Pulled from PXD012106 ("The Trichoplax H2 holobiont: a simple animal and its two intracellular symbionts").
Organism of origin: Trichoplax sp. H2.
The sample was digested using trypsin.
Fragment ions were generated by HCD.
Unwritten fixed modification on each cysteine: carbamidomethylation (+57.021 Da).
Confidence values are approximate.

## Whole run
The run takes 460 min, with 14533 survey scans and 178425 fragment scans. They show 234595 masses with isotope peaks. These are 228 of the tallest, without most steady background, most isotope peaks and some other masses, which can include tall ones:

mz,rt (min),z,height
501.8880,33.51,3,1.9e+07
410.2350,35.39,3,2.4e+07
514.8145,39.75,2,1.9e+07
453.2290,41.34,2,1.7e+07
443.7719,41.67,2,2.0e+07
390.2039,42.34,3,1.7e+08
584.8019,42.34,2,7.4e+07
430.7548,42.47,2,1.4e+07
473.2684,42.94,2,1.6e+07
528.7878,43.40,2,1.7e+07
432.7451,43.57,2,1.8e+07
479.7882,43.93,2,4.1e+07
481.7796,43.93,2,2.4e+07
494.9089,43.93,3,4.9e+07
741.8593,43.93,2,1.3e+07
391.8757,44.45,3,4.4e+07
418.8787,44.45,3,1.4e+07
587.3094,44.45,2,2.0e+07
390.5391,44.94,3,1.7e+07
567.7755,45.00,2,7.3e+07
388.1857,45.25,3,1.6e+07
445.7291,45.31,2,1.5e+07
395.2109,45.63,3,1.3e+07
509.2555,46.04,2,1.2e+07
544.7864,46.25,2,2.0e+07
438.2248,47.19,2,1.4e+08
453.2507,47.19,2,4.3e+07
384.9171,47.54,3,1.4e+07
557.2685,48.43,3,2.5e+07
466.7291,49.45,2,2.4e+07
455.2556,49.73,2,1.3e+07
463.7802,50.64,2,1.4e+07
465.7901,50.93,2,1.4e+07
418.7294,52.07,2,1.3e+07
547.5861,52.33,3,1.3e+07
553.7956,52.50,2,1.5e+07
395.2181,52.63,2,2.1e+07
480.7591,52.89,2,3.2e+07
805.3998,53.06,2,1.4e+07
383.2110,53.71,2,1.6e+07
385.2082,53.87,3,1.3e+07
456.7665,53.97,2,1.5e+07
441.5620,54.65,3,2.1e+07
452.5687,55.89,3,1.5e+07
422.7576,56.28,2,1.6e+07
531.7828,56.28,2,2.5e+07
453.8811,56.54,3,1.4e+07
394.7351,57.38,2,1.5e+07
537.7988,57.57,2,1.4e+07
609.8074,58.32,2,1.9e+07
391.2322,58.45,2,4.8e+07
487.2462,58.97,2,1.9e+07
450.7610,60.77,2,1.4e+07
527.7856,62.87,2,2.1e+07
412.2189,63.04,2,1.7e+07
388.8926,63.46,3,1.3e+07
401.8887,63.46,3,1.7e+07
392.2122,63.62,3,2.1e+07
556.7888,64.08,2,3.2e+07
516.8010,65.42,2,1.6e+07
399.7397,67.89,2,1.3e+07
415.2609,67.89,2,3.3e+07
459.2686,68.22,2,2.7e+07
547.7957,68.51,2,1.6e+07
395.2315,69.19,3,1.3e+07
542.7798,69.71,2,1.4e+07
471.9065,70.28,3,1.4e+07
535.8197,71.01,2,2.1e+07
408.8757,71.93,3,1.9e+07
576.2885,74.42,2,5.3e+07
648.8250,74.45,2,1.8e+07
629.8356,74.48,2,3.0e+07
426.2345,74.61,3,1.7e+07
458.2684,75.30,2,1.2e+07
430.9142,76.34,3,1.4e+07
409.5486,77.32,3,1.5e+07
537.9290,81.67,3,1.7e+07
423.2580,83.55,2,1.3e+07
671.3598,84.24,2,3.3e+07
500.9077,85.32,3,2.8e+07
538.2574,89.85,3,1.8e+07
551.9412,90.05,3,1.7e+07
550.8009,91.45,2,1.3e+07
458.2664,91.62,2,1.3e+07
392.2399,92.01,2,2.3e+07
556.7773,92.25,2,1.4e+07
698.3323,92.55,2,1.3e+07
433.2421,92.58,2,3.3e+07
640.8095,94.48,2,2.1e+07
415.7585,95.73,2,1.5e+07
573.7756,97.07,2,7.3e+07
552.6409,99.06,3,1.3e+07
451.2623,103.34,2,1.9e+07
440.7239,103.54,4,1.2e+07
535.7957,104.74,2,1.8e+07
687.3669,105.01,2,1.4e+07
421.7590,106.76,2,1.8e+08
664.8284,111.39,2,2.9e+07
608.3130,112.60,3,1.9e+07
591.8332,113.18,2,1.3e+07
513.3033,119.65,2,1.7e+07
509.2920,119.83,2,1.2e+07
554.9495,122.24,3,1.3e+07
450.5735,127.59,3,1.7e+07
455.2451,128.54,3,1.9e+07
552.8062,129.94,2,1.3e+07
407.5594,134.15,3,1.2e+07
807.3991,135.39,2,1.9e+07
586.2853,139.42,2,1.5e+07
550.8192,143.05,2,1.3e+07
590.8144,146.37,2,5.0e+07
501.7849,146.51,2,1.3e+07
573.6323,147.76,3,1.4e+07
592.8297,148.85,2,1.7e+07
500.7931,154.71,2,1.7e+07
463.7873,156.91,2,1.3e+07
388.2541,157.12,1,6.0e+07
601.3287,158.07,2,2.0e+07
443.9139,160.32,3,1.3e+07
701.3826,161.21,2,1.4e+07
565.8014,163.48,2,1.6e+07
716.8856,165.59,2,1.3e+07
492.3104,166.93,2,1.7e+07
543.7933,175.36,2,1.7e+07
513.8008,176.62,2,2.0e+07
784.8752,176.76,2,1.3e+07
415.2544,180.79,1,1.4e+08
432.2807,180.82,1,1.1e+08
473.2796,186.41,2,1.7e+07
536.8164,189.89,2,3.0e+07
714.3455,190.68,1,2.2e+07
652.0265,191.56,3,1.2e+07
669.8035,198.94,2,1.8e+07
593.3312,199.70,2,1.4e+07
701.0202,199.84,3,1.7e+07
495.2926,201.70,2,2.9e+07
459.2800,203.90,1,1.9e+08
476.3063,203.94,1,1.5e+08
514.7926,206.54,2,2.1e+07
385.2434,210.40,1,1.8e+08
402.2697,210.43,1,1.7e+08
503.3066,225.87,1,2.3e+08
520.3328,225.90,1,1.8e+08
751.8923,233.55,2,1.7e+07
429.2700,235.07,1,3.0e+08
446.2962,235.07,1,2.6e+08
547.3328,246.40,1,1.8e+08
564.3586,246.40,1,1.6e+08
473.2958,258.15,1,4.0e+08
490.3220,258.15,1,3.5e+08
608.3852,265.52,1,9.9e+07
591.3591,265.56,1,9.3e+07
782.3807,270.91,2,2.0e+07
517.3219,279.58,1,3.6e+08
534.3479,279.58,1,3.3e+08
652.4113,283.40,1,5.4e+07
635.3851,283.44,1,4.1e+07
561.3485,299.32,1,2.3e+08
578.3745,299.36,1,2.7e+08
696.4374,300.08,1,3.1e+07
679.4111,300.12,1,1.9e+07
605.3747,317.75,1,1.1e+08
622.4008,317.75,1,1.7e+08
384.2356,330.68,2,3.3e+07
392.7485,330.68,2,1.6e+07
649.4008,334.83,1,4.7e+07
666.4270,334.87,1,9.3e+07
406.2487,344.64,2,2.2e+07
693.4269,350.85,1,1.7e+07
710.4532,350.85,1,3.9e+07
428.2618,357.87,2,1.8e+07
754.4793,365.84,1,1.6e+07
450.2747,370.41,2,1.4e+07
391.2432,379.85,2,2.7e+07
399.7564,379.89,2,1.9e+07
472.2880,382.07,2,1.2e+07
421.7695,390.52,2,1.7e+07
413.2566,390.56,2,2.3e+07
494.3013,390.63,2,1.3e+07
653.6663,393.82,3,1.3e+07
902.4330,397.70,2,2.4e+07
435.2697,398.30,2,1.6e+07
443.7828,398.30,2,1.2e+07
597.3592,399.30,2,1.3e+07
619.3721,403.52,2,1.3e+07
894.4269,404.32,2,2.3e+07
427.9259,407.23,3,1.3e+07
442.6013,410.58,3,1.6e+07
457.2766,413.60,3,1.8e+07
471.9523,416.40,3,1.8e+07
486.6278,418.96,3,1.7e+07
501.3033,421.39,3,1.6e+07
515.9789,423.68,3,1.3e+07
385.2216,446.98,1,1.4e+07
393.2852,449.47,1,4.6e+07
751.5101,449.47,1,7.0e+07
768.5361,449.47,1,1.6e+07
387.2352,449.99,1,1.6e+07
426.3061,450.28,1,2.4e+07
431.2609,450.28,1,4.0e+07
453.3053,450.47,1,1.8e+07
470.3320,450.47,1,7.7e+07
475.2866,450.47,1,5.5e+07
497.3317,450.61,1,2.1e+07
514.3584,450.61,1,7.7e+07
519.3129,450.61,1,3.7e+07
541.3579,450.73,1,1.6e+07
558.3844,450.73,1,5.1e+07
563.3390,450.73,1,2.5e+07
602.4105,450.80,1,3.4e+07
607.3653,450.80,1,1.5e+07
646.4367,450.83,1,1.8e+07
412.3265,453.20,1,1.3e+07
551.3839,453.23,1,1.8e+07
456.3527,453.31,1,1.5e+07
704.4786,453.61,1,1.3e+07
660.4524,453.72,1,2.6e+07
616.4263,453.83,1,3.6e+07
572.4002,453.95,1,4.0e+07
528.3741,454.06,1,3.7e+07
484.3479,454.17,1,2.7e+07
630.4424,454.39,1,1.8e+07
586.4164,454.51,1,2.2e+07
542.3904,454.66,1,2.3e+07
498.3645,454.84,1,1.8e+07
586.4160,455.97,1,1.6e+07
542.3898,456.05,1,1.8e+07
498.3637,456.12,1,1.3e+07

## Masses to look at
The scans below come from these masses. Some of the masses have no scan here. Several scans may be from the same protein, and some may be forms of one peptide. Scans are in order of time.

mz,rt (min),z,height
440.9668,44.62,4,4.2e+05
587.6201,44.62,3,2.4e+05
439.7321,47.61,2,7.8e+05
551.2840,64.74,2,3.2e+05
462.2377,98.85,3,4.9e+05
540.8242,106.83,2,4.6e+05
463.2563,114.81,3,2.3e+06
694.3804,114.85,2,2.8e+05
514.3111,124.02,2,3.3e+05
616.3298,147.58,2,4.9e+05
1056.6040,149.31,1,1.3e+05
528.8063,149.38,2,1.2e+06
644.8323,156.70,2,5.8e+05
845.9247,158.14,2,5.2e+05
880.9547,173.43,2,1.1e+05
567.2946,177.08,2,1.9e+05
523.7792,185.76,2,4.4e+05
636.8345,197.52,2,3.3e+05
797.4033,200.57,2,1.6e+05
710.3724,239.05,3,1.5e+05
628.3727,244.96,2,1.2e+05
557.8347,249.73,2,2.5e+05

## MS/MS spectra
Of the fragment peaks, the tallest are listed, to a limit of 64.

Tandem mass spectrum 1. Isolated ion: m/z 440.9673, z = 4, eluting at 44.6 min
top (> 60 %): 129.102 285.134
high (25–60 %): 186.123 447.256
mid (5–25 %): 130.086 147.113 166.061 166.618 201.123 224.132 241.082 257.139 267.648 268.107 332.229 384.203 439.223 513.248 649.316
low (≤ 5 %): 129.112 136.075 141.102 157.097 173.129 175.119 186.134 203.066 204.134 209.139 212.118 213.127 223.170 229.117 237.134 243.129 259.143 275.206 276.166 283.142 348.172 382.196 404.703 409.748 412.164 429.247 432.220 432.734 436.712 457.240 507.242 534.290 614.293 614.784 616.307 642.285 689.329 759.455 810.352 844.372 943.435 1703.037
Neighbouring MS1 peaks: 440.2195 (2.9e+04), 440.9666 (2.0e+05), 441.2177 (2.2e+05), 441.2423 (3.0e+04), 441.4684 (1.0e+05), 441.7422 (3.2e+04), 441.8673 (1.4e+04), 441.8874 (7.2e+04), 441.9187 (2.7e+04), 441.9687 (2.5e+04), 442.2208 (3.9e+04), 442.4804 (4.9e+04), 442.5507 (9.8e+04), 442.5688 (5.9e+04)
Peptide call: FHVEEEGKGVDSN(deam)GKK [firm, 99%]
Protein: Phosphoglycerate kinase (TRIADDRAFT_63295, B3RX85, Trichoplax adhaerens)
Peak assignments: 147.11 y1, 275.21 y2, 332.23 y3, 166.62 y3^2, 447.26 y4, 224.13 y4^2, 534.29 y5, 267.65 y5^2, 649.32 y6, 689.33 y13^2, 285.13 b2, 384.20 b3, 513.25 b4, 642.29 b5, 507.24 b9^2, 614.29 b11^2, 129.10 y1-H2O, 130.09 y1-NH3, 429.25 y4-H2O, 257.14 a2, 436.71 precursor-NH3^4, 157.10 internal-GV, 186.12 internal-GK, 201.12 internal-VE-CO, 203.07 internal-DS, 209.14 internal-HV-CO, 229.12 internal-VE, 237.13 internal-HV

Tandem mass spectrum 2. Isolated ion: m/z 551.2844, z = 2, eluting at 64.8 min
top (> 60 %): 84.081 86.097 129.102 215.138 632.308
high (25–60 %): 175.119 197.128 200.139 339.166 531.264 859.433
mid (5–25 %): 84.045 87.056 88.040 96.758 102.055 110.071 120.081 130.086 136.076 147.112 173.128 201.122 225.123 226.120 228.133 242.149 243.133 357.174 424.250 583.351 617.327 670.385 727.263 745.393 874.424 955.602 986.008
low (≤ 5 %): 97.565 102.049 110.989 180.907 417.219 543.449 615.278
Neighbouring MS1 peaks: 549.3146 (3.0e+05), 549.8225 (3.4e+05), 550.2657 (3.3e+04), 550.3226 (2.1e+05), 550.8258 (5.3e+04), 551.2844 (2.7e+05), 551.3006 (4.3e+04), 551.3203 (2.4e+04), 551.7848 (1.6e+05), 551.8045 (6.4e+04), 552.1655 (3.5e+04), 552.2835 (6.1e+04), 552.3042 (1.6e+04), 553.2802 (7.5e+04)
Peptide call: ELNITNNQR [firm, 99%]
Protein: Phosphoglycerate kinase (TRIADDRAFT_63295, B3RX85, Trichoplax adhaerens)
Peak assignments: 175.12 y1, 417.22 y3, 531.26 y4, 632.31 y5, 745.39 y6, 859.43 y7, 243.13 b2, 357.17 b3, 615.28 y5-NH3, 225.12 b2-H2O, 339.17 b3-H2O, 102.06 a1, 215.14 a2, 200.14 internal-LN-CO, 228.13 internal-LN, 84.05 immonium E-H2O, 86.10 immonium L/I, 87.06 immonium N

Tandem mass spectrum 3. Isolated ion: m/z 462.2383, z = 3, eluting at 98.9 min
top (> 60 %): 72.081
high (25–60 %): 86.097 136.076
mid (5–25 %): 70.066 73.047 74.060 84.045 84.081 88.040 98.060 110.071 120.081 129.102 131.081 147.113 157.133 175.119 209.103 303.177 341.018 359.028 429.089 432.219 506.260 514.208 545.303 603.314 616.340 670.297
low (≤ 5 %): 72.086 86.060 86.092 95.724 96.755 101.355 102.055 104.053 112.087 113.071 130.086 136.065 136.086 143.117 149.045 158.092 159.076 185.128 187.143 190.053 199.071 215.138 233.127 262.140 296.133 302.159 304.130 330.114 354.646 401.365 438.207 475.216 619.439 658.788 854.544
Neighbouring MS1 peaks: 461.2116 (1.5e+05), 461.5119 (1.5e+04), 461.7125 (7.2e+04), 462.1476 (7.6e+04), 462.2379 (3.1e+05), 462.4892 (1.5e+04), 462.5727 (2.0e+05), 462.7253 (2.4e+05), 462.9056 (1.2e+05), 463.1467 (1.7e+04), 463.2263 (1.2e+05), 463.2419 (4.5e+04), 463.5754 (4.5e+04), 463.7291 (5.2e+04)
Peptide call: AHSSMVGVALEQR [firm, 99%]
Protein: Phosphoglycerate kinase (TRIADDRAFT_63295, B3RX85, Trichoplax adhaerens)
Peak assignments: 175.12 y1, 303.18 y2, 432.22 y3, 545.30 y4, 616.34 y5, 209.10 b2, 296.13 b3, 514.21 b5, 670.30 b7, 158.09 y1-NH3, 157.13 internal-AL-CO, 185.13 internal-AL, 72.08 immonium V, 84.05 immonium E-H2O, 86.10 immonium L/I, 102.06 immonium E, 104.05 immonium M, 110.07 immonium H, 112.09 immonium R-NH3

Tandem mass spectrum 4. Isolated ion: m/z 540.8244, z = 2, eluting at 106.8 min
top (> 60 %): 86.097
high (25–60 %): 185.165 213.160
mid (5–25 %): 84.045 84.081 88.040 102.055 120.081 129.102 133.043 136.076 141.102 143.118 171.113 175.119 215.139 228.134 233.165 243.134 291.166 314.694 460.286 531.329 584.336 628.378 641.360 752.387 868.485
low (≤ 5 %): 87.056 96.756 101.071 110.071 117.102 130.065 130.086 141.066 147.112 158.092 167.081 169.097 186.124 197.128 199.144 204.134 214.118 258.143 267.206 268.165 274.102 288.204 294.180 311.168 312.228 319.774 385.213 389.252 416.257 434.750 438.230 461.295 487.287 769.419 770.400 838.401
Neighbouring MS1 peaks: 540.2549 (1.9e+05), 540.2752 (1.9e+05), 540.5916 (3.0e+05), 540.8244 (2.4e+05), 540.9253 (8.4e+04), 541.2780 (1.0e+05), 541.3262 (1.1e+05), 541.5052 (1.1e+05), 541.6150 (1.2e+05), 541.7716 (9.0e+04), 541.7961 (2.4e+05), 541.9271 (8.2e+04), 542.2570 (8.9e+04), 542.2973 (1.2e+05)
Peptide call: IVVQGPPVSGK [firm, 99%]
Protein: Adenylate kinase (TRIADDRAFT_53152, B3RNF9, Trichoplax adhaerens)
Peak assignments: 147.11 y1, 204.13 y2, 291.17 y3, 487.29 y5, 584.34 y6, 641.36 y7, 769.42 y8, 385.21 y8^2, 868.49 y9, 434.75 y9^2, 213.16 b2, 312.23 b3, 129.10 y1-H2O, 130.09 y1-NH3, 186.12 y2-H2O, 752.39 y8-NH3, 185.17 a2, 197.13 internal-PV, 199.14 internal-VV, 228.13 internal-VQ, 294.18 internal-PPV, 84.05 immonium Q-NH3, 84.08 immonium K-NH3, 86.10 immonium L/I, 101.07 immonium Q

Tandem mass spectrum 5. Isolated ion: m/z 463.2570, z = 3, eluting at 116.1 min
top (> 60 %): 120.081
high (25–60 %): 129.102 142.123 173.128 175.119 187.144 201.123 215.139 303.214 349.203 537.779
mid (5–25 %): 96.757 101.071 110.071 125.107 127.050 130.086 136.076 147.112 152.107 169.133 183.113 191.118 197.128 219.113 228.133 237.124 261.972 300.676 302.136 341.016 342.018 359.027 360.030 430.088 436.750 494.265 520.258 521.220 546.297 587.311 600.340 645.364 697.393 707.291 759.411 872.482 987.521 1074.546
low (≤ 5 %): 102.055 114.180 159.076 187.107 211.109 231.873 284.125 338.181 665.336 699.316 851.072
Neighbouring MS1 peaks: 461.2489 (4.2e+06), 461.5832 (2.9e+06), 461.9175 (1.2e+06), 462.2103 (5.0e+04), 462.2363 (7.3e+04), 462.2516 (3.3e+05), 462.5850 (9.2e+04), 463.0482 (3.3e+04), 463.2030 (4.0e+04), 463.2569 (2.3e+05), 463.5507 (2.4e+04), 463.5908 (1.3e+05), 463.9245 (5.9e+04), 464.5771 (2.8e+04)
Peptide call: LTVSDLNVQDKR [firm, 99%]
Protein: Phosphoglycerate kinase (TRIADDRAFT_63295, B3RX85, Trichoplax adhaerens)
Peak assignments: 175.12 y1, 303.21 y2, 546.30 y4, 645.36 y5, 759.41 y6, 872.48 y7, 436.75 y7^2, 987.52 y8, 494.27 y8^2, 1074.55 y9, 537.78 y9^2, 587.31 y10^2, 215.14 b2, 197.13 b2-H2O, 187.14 a2, 284.13 internal-VSD-H2O, 302.14 internal-VSD, 101.07 immonium Q

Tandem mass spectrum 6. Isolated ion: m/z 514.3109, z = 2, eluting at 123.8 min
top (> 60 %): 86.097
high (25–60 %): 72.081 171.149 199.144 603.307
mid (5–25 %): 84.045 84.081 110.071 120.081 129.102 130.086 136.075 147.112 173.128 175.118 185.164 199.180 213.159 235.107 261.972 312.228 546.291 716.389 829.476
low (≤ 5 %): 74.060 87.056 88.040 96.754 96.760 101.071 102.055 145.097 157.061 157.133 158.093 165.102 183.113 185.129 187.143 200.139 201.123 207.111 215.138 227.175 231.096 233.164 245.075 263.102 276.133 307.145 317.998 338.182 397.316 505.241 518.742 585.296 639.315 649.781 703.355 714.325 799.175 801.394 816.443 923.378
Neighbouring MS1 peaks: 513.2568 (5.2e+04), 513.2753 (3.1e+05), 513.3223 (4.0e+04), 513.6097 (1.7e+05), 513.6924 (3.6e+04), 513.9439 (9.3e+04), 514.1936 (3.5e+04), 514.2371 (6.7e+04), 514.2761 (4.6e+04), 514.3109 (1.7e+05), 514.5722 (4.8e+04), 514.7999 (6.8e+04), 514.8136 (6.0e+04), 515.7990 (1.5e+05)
Peptide call: VVLLGPTGSGK [firm, 99%]
Protein: Adenylate kinase (TRIADDRAFT_53152, B3RNF9, Trichoplax adhaerens)
Peak assignments: 147.11 y1, 546.29 y6, 603.31 y7, 716.39 y8, 829.48 y9, 199.14 b2, 312.23 b3, 129.10 y1-H2O, 130.09 y1-NH3, 585.30 y7-H2O, 171.15 a2, 185.16 internal-VL-CO, 199.18 internal-LL-CO, 213.16 internal-VL, 227.18 internal-LL, 72.08 immonium V, 74.06 immonium T, 84.08 immonium K-NH3, 86.10 immonium L/I

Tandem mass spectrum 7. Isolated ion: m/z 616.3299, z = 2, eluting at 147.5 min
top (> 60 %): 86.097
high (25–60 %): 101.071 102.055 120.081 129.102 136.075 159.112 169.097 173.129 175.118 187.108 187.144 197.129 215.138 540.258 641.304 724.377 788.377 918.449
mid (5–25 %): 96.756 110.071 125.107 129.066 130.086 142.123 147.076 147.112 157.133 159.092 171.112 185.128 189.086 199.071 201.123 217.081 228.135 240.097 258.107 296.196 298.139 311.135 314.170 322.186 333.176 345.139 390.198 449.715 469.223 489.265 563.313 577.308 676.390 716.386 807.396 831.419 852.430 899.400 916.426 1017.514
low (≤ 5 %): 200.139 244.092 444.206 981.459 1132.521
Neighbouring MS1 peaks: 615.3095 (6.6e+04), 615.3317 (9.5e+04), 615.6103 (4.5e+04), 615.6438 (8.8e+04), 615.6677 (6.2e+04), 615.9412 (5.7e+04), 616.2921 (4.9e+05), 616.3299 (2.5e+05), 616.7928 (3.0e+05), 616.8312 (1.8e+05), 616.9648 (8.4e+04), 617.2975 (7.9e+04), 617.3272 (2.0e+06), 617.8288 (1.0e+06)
Relative to scan 5, the neutral mass is about 156.10 Da lighter. Shared peaks include scan 5's b2. Moved by the same mass: that scan's y2 to 147.11 (y1 here), y4 to 390.20 (y3 here), y5 to 489.27 (y4 here), y7 to 716.39 (y6 here), y8 to 831.42 (y7 here).
Peptide call: LTVSDLNVQDK [firm, 99%]
Protein: Phosphoglycerate kinase (TRIADDRAFT_63295, B3RX85, Trichoplax adhaerens)
Peak assignments: 147.11 y1, 390.20 y3, 489.27 y4, 716.39 y6, 831.42 y7, 918.45 y8, 1017.51 y9, 215.14 b2, 129.10 y1-H2O, 130.09 y1-NH3, 197.13 b2-H2O, 296.20 b3-H2O, 187.14 a2, 86.10 immonium L/I, 101.07 immonium Q
Another precursor seems to contribute: VSEQFTAM(ox)FR (2+, m/z 616.29): 175.12 y1, 187.11 b2, 322.19 y2, 444.21 b4, 469.22 y3, 540.26 y4, 641.30 y5, 788.38 y6, 916.43 y7

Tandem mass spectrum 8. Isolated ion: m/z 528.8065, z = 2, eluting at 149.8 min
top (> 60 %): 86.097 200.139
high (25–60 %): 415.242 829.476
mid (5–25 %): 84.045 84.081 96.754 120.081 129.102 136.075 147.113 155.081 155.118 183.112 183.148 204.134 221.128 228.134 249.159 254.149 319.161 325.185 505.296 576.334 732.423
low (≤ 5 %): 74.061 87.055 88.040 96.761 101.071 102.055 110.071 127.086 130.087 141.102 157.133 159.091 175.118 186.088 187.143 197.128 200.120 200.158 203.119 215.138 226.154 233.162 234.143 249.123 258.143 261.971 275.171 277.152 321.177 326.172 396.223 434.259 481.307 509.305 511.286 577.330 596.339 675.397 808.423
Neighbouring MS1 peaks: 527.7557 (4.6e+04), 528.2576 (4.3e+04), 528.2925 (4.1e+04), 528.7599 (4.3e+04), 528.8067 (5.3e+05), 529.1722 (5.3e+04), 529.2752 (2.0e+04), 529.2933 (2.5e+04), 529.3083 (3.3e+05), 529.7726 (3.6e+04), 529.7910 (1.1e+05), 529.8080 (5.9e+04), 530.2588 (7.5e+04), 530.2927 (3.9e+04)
Peptide call: NLPGVAALSSK [firm, 99%]
Protein: Phosphoglycerate kinase (TRIADDRAFT_63295, B3RX85, Trichoplax adhaerens)
Peak assignments: 147.11 y1, 234.14 y2, 321.18 y3, 434.26 y4, 505.30 y5, 576.33 y6, 675.40 y7, 732.42 y8, 829.48 y9, 415.24 y9^2, 228.13 b2, 325.19 b3, 129.10 y1-H2O, 130.09 y1-NH3, 87.06 a1, 200.14 a2, 127.09 internal-PG-CO, 155.08 internal-PG, 254.15 internal-PGV, 396.22 internal-PGVAA, 509.31 internal-PGVAAL, 84.08 immonium K-NH3, 86.10 immonium L/I

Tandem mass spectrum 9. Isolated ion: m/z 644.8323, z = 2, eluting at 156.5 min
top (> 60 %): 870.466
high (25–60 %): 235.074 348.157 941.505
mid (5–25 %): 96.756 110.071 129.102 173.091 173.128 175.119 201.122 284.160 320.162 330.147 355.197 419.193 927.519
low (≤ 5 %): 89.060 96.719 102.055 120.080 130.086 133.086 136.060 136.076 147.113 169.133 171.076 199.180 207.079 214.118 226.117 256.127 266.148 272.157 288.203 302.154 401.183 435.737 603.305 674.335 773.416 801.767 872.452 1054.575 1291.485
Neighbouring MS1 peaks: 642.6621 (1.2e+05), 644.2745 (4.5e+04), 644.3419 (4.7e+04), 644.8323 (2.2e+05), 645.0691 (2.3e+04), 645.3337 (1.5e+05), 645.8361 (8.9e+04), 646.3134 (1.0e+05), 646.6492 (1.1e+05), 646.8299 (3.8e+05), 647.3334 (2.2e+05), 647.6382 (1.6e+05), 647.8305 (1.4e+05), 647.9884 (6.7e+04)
Peptide call: M(ox)SLAPVAGELER [firm, 99%]
Protein: Phosphoglycerate kinase (TRIADDRAFT_63295, B3RX85, Trichoplax adhaerens)
Peak assignments: 175.12 y1, 603.31 y5, 773.42 y7, 870.47 y8, 435.74 y8^2, 941.51 y9, 1054.58 y10, 235.07 b2, 348.16 b3, 419.19 b4, 171.08 b2-CH4SO, 284.16 b3-CH4SO, 330.15 b3-H2O, 355.20 b4-CH4SO, 401.18 b4-H2O, 207.08 a2, 320.16 a3, 173.13 internal-SL-CO, 201.12 internal-SL, 102.06 immonium E

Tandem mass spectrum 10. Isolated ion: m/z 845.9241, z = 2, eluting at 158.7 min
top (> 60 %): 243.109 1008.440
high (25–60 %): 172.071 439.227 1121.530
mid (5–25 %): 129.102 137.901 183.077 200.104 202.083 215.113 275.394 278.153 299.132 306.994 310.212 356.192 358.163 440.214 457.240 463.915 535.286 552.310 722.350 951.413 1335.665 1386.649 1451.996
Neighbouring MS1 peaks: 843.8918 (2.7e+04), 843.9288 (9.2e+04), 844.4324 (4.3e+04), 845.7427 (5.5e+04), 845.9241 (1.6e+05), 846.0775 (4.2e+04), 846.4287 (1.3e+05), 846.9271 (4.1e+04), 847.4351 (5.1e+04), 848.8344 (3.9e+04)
Peptide call: NGAITIIGGGDTATCAAK [good, 90%]
Protein: Phosphoglycerate kinase (TRIADDRAFT_63295, B3RX85, Trichoplax adhaerens)
Peak assignments: 722.35 y7, 951.41 y10, 1008.44 y11, 1121.53 y12, 1335.67 y14, 172.07 b2, 243.11 b3, 356.19 b4, 457.24 b5, 129.10 y1-H2O, 439.23 b5-H2O, 440.21 b5-NH3, 552.31 b6-H2O, 215.11 a3

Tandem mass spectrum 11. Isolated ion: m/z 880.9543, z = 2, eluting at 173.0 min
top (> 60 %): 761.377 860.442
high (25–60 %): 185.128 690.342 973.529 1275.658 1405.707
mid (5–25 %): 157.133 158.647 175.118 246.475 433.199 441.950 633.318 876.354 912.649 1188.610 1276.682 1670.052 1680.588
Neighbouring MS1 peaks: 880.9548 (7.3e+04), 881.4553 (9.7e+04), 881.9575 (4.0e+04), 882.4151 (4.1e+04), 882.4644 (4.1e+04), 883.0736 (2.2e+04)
Peptide call: unidentified

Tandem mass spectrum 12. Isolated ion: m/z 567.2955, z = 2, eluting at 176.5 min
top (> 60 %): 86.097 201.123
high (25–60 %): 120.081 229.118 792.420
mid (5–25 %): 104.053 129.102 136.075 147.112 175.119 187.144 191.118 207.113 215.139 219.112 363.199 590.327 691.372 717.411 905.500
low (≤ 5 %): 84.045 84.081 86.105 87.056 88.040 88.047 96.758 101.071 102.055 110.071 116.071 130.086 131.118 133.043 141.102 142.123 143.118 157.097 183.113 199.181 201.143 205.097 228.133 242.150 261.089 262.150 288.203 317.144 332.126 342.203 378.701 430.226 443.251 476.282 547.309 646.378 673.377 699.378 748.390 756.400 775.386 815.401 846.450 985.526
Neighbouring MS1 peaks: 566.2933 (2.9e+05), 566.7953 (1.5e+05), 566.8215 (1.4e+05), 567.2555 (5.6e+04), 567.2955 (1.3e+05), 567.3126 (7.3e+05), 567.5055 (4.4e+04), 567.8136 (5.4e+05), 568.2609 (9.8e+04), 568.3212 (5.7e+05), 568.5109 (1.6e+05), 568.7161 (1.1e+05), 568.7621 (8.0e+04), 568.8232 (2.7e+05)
Peptide call: GVMEAVVEATK [good, 90%]
Protein: Phosphoglycerate kinase (TRIADDRAFT_63295, B3RX85, Trichoplax adhaerens)
Peak assignments: 147.11 y1, 547.31 y5, 646.38 y6, 717.41 y7, 846.45 y8, 157.10 b2, 815.40 b8, 130.09 y1-NH3, 430.23 y4-H2O, 129.10 a2, 84.05 immonium E-H2O, 84.08 immonium K-NH3, 102.06 immonium E, 104.05 immonium M
Another precursor seems to contribute: DLITTNLTSR (2+, m/z 567.31): 175.12 y1, 229.12 b2, 262.15 y2, 342.20 b3, 363.20 y3, 443.25 b4, 476.28 y4, 590.33 y5, 691.37 y6, 792.42 y7, 905.50 y8

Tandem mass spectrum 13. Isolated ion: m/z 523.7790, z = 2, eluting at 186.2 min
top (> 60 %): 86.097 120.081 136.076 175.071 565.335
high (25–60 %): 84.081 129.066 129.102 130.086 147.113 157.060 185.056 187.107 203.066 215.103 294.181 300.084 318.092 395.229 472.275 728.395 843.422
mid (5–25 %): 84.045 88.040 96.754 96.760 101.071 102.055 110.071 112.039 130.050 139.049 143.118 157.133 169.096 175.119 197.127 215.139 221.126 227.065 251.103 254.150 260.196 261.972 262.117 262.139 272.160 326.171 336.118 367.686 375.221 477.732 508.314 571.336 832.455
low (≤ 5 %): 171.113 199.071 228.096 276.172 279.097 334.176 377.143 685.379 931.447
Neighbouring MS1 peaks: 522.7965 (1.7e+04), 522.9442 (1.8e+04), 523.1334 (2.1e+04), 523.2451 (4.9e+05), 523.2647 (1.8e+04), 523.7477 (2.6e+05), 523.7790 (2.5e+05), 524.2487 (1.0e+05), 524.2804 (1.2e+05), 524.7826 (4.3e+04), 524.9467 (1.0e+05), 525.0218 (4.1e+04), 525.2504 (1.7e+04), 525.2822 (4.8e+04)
Peptide call: VDFNVPLDK [firm, 99%]
Protein: Phosphoglycerate kinase (TRIADDRAFT_63295, B3RX85, Trichoplax adhaerens)
Peak assignments: 147.11 y1, 262.14 y2, 375.22 y3, 472.28 y4, 571.34 y5, 685.38 y6, 832.46 y7, 215.10 b2, 129.10 y1-H2O, 130.09 y1-NH3, 187.11 a2, 334.18 a3, 326.17 internal-PLD, 377.14 internal-DFN, 84.08 immonium K-NH3, 86.10 immonium L/I, 88.04 immonium D, 120.08 immonium F

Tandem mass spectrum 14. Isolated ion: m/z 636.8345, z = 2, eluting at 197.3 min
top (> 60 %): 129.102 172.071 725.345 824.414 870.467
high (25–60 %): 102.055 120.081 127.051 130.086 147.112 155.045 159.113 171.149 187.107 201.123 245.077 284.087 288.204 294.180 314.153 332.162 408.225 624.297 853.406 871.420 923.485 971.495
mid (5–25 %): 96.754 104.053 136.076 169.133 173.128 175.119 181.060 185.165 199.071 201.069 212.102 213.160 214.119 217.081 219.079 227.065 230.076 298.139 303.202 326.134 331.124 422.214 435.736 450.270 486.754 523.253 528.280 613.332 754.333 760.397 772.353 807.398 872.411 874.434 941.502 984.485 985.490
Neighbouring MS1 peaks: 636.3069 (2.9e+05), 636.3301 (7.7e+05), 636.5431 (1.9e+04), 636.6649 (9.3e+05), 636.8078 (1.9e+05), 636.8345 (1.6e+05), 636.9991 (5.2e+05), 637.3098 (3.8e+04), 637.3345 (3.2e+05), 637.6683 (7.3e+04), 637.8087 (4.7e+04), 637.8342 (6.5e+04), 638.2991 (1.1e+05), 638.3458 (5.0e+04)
Relative to scan 9, the neutral mass is about 16.00 Da lighter. Shared peaks include scan 9's y1, y8, y8^2 and y9. Moved by the same mass: scan 9's b2 to 219.08, b3 to 332.16.
Peptide call: MSLAPVAGELER [good, 90%]
Protein: Phosphoglycerate kinase (TRIADDRAFT_63295, B3RX85, Trichoplax adhaerens)
Peak assignments: 175.12 y1, 870.47 y8, 435.74 y8^2, 941.50 y9, 219.08 b2, 332.16 b3, 528.28 y4-H2O, 923.49 y9-H2O, 201.07 b2-H2O, 314.15 b3-H2O, 102.06 immonium E, 104.05 immonium M
Another precursor seems to contribute: GNEPNFYFGVK (2+, m/z 636.31): 147.11 y1, 172.07 b2, 303.20 y3, 450.27 y4, 613.33 y5, 760.40 y6, 971.50 y8

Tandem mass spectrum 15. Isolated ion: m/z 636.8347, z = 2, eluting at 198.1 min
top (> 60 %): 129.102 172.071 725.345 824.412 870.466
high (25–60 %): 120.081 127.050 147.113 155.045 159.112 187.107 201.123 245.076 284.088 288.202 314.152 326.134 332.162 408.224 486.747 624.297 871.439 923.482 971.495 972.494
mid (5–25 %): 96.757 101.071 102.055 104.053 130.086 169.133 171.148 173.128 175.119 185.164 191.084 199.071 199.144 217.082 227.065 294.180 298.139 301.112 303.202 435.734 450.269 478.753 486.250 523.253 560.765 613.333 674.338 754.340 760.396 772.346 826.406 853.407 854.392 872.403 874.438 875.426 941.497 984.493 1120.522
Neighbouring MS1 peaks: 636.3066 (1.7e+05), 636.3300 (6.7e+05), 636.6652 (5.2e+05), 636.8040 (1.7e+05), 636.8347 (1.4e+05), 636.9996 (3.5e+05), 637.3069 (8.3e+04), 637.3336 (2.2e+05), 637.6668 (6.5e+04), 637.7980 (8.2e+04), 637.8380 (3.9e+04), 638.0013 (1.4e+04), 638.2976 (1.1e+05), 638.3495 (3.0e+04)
The same precursor as scan 14. Recurring here: that scan's b3, y1, y8, y8^2 and y9.
Peptide call: MSLAPVAGELER [good, 90%]
Protein: Phosphoglycerate kinase (TRIADDRAFT_63295, B3RX85, Trichoplax adhaerens)
Peak assignments: 175.12 y1, 674.34 y6, 870.47 y8, 435.73 y8^2, 941.50 y9, 332.16 b3, 923.48 y9-H2O, 314.15 b3-H2O, 191.08 a2, 102.06 immonium E, 104.05 immonium M
Another precursor seems to contribute: GNEPNFYFGVK (2+, m/z 636.31): 147.11 y1, 172.07 b2, 301.11 b3, 303.20 y3, 450.27 y4, 613.33 y5, 760.40 y6, 874.44 y7, 971.50 y8

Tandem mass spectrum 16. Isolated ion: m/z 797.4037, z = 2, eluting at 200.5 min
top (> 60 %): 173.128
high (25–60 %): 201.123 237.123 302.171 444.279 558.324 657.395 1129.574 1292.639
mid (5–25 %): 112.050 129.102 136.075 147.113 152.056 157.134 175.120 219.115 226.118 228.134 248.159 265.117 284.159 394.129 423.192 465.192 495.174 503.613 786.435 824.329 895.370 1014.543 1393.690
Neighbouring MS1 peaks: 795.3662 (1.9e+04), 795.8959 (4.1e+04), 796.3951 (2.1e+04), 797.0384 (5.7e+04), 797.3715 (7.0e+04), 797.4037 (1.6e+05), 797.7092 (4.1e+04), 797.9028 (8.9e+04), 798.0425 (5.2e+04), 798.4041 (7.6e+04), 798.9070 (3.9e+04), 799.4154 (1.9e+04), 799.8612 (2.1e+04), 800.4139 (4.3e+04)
Peptide call: SITYDDIEVNPVTK [firm, 99%]
Protein: Gamma-butyrobetaine dioxygenase (TRIADDRAFT_34259, B3SE11, Trichoplax adhaerens)
Peak assignments: 147.11 y1, 248.16 y2, 444.28 y4, 558.32 y5, 657.40 y6, 786.44 y7, 1014.54 y9, 1129.57 y10, 1292.64 y11, 1393.69 y12, 201.12 b2, 302.17 b3, 129.10 y1-H2O, 284.16 b3-H2O, 173.13 a2, 237.12 internal-TY-CO, 265.12 internal-TY, 495.17 internal-TYDD, 136.08 immonium Y

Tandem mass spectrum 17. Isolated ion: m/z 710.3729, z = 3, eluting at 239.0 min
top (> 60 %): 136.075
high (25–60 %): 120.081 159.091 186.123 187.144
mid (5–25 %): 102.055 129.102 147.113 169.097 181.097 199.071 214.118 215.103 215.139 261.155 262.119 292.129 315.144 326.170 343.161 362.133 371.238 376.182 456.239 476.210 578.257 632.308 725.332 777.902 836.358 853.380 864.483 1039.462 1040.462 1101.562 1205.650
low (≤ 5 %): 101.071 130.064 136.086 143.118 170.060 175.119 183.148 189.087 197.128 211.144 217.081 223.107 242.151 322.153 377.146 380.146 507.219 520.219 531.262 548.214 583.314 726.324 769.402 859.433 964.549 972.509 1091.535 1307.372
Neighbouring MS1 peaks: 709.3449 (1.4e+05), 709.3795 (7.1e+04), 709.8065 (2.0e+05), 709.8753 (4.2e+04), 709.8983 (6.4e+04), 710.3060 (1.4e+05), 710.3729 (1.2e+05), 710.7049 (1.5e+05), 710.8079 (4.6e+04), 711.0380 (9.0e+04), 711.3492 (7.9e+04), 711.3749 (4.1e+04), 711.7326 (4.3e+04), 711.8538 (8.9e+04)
Compared with scan 2, this peptide measures about 1027.54 Da heavier. Shared peaks include scan 2's y1, y4, y5 and y7.
Peptide call: VDFNVPLDKELNITNNQR [good, 90%]
Protein: Phosphoglycerate kinase (TRIADDRAFT_63295, B3RX85, Trichoplax adhaerens)
Peak assignments: 175.12 y1, 531.26 y4, 632.31 y5, 859.43 y7, 972.51 y8, 1101.56 y9, 777.90 y13^2, 215.10 b2, 476.21 b4, 769.40 y13-NH3^2, 101.07 immonium Q, 102.06 immonium E, 120.08 immonium F
Another precursor seems to contribute: ESYWQFAMDGGK (2+, m/z 709.81): 147.11 y1, 217.08 b2, 261.16 y3, 376.18 y4, 380.15 b3, 507.22 y5, 578.26 y6, 853.38 y8, 1039.46 y9

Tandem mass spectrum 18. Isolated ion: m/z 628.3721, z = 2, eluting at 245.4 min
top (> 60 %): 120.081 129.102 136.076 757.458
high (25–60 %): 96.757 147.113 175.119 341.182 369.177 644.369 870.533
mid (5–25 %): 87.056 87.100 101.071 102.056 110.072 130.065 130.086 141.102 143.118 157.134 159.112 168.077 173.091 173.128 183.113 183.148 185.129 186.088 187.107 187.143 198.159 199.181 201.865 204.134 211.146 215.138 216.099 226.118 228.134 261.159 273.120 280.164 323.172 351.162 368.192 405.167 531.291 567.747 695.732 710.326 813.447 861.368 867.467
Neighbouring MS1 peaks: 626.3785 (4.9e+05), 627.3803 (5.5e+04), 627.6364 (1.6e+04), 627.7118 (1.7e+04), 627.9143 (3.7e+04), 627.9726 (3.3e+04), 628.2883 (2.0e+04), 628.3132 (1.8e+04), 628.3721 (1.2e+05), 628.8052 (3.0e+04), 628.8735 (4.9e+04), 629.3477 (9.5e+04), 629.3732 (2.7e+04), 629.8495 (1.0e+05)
Peptide call: QGSIILLENLR [firm, 99%]
Protein: Phosphoglycerate kinase (TRIADDRAFT_63295, B3RX85, Trichoplax adhaerens)
Peak assignments: 175.12 y1, 531.29 y4, 644.37 y5, 757.46 y6, 870.53 y7, 186.09 b2, 273.12 b3, 168.08 b2-H2O, 368.19 b4-H2O, 369.18 b4-NH3, 101.07 a1, 87.06 immonium N, 102.06 immonium E

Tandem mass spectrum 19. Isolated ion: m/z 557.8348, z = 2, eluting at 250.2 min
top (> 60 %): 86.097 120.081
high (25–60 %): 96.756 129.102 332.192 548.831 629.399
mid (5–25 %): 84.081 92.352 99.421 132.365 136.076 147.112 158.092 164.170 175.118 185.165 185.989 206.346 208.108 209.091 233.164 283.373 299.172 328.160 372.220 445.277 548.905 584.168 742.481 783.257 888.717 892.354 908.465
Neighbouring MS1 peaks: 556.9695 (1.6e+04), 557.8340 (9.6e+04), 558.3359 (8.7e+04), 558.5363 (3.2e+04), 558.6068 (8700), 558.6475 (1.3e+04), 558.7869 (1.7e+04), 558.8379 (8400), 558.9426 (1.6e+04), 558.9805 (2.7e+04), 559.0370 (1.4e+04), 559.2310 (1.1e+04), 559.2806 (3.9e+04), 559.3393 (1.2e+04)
Peptide call: QPFLAILGGAK [firm, 99%]
Protein: Phosphoglycerate kinase (TRIADDRAFT_63295, B3RX85, Trichoplax adhaerens)
Peak assignments: 147.11 y1, 332.19 y4, 445.28 y5, 629.40 y7, 742.48 y8, 129.10 y1-H2O, 208.11 b2-H2O, 209.09 b2-NH3, 548.83 precursor-H2O^2, 299.17 internal-LGGA, 84.08 immonium K-NH3, 86.10 immonium L/I, 120.08 immonium F

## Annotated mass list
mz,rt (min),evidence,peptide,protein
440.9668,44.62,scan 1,FHVEEEGKGVDSN(deam)GKK,Phosphoglycerate kinase (B3RX85)
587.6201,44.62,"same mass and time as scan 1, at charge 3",FHVEEEGKGVDSN(deam)GKK,Phosphoglycerate kinase (B3RX85)
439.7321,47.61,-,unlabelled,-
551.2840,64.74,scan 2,ELNITNNQR,Phosphoglycerate kinase (B3RX85)
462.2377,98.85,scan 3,AHSSMVGVALEQR,Phosphoglycerate kinase (B3RX85)
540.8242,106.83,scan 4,IVVQGPPVSGK,Adenylate kinase (B3RNF9)
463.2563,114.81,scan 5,LTVSDLNVQDKR,Phosphoglycerate kinase (B3RX85)
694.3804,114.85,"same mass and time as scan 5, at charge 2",LTVSDLNVQDKR,Phosphoglycerate kinase (B3RX85)
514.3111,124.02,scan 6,VVLLGPTGSGK,Adenylate kinase (B3RNF9)
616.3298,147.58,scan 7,LTVSDLNVQDK,Phosphoglycerate kinase (B3RX85)
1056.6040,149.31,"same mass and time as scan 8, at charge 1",NLPGVAALSSK,Phosphoglycerate kinase (B3RX85)
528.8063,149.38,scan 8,NLPGVAALSSK,Phosphoglycerate kinase (B3RX85)
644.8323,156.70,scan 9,M(ox)SLAPVAGELER,Phosphoglycerate kinase (B3RX85)
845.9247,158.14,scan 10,NGAITIIGGGDTATCAAK,Phosphoglycerate kinase (B3RX85)
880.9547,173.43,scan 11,unlabelled,-
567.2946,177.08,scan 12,GVMEAVVEATK,Phosphoglycerate kinase (B3RX85)
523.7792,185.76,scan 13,VDFNVPLDK,Phosphoglycerate kinase (B3RX85)
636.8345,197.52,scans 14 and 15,MSLAPVAGELER,Phosphoglycerate kinase (B3RX85)
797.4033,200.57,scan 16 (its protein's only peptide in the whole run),SITYDDIEVNPVTK,Gamma-butyrobetaine dioxygenase (B3SE11) (rests on one peptide)
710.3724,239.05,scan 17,VDFNVPLDKELNITNNQR,Phosphoglycerate kinase (B3RX85)
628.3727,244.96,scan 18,QGSIILLENLR,Phosphoglycerate kinase (B3RX85)
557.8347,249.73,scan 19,QPFLAILGGAK,Phosphoglycerate kinase (B3RX85)

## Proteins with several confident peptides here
- Scans 1, 2, 3, 5, 7, 8, 9, 10, 12, 13, 14, 15, 17, 18 and 19: 13 peptides of Phosphoglycerate kinase (TRIADDRAFT_63295, B3RX85, Trichoplax adhaerens). These scans cover residues 4-15, 20-37, 73-84, 110-136, 169-181, 203-213, 351-379 and 404-414 of its 415 residues.
- Scans 4 and 6: 2 peptides of Adenylate kinase (TRIADDRAFT_53152, B3RNF9, Trichoplax adhaerens). These scans cover residues 60-70 and 251-261 of its 463 residues.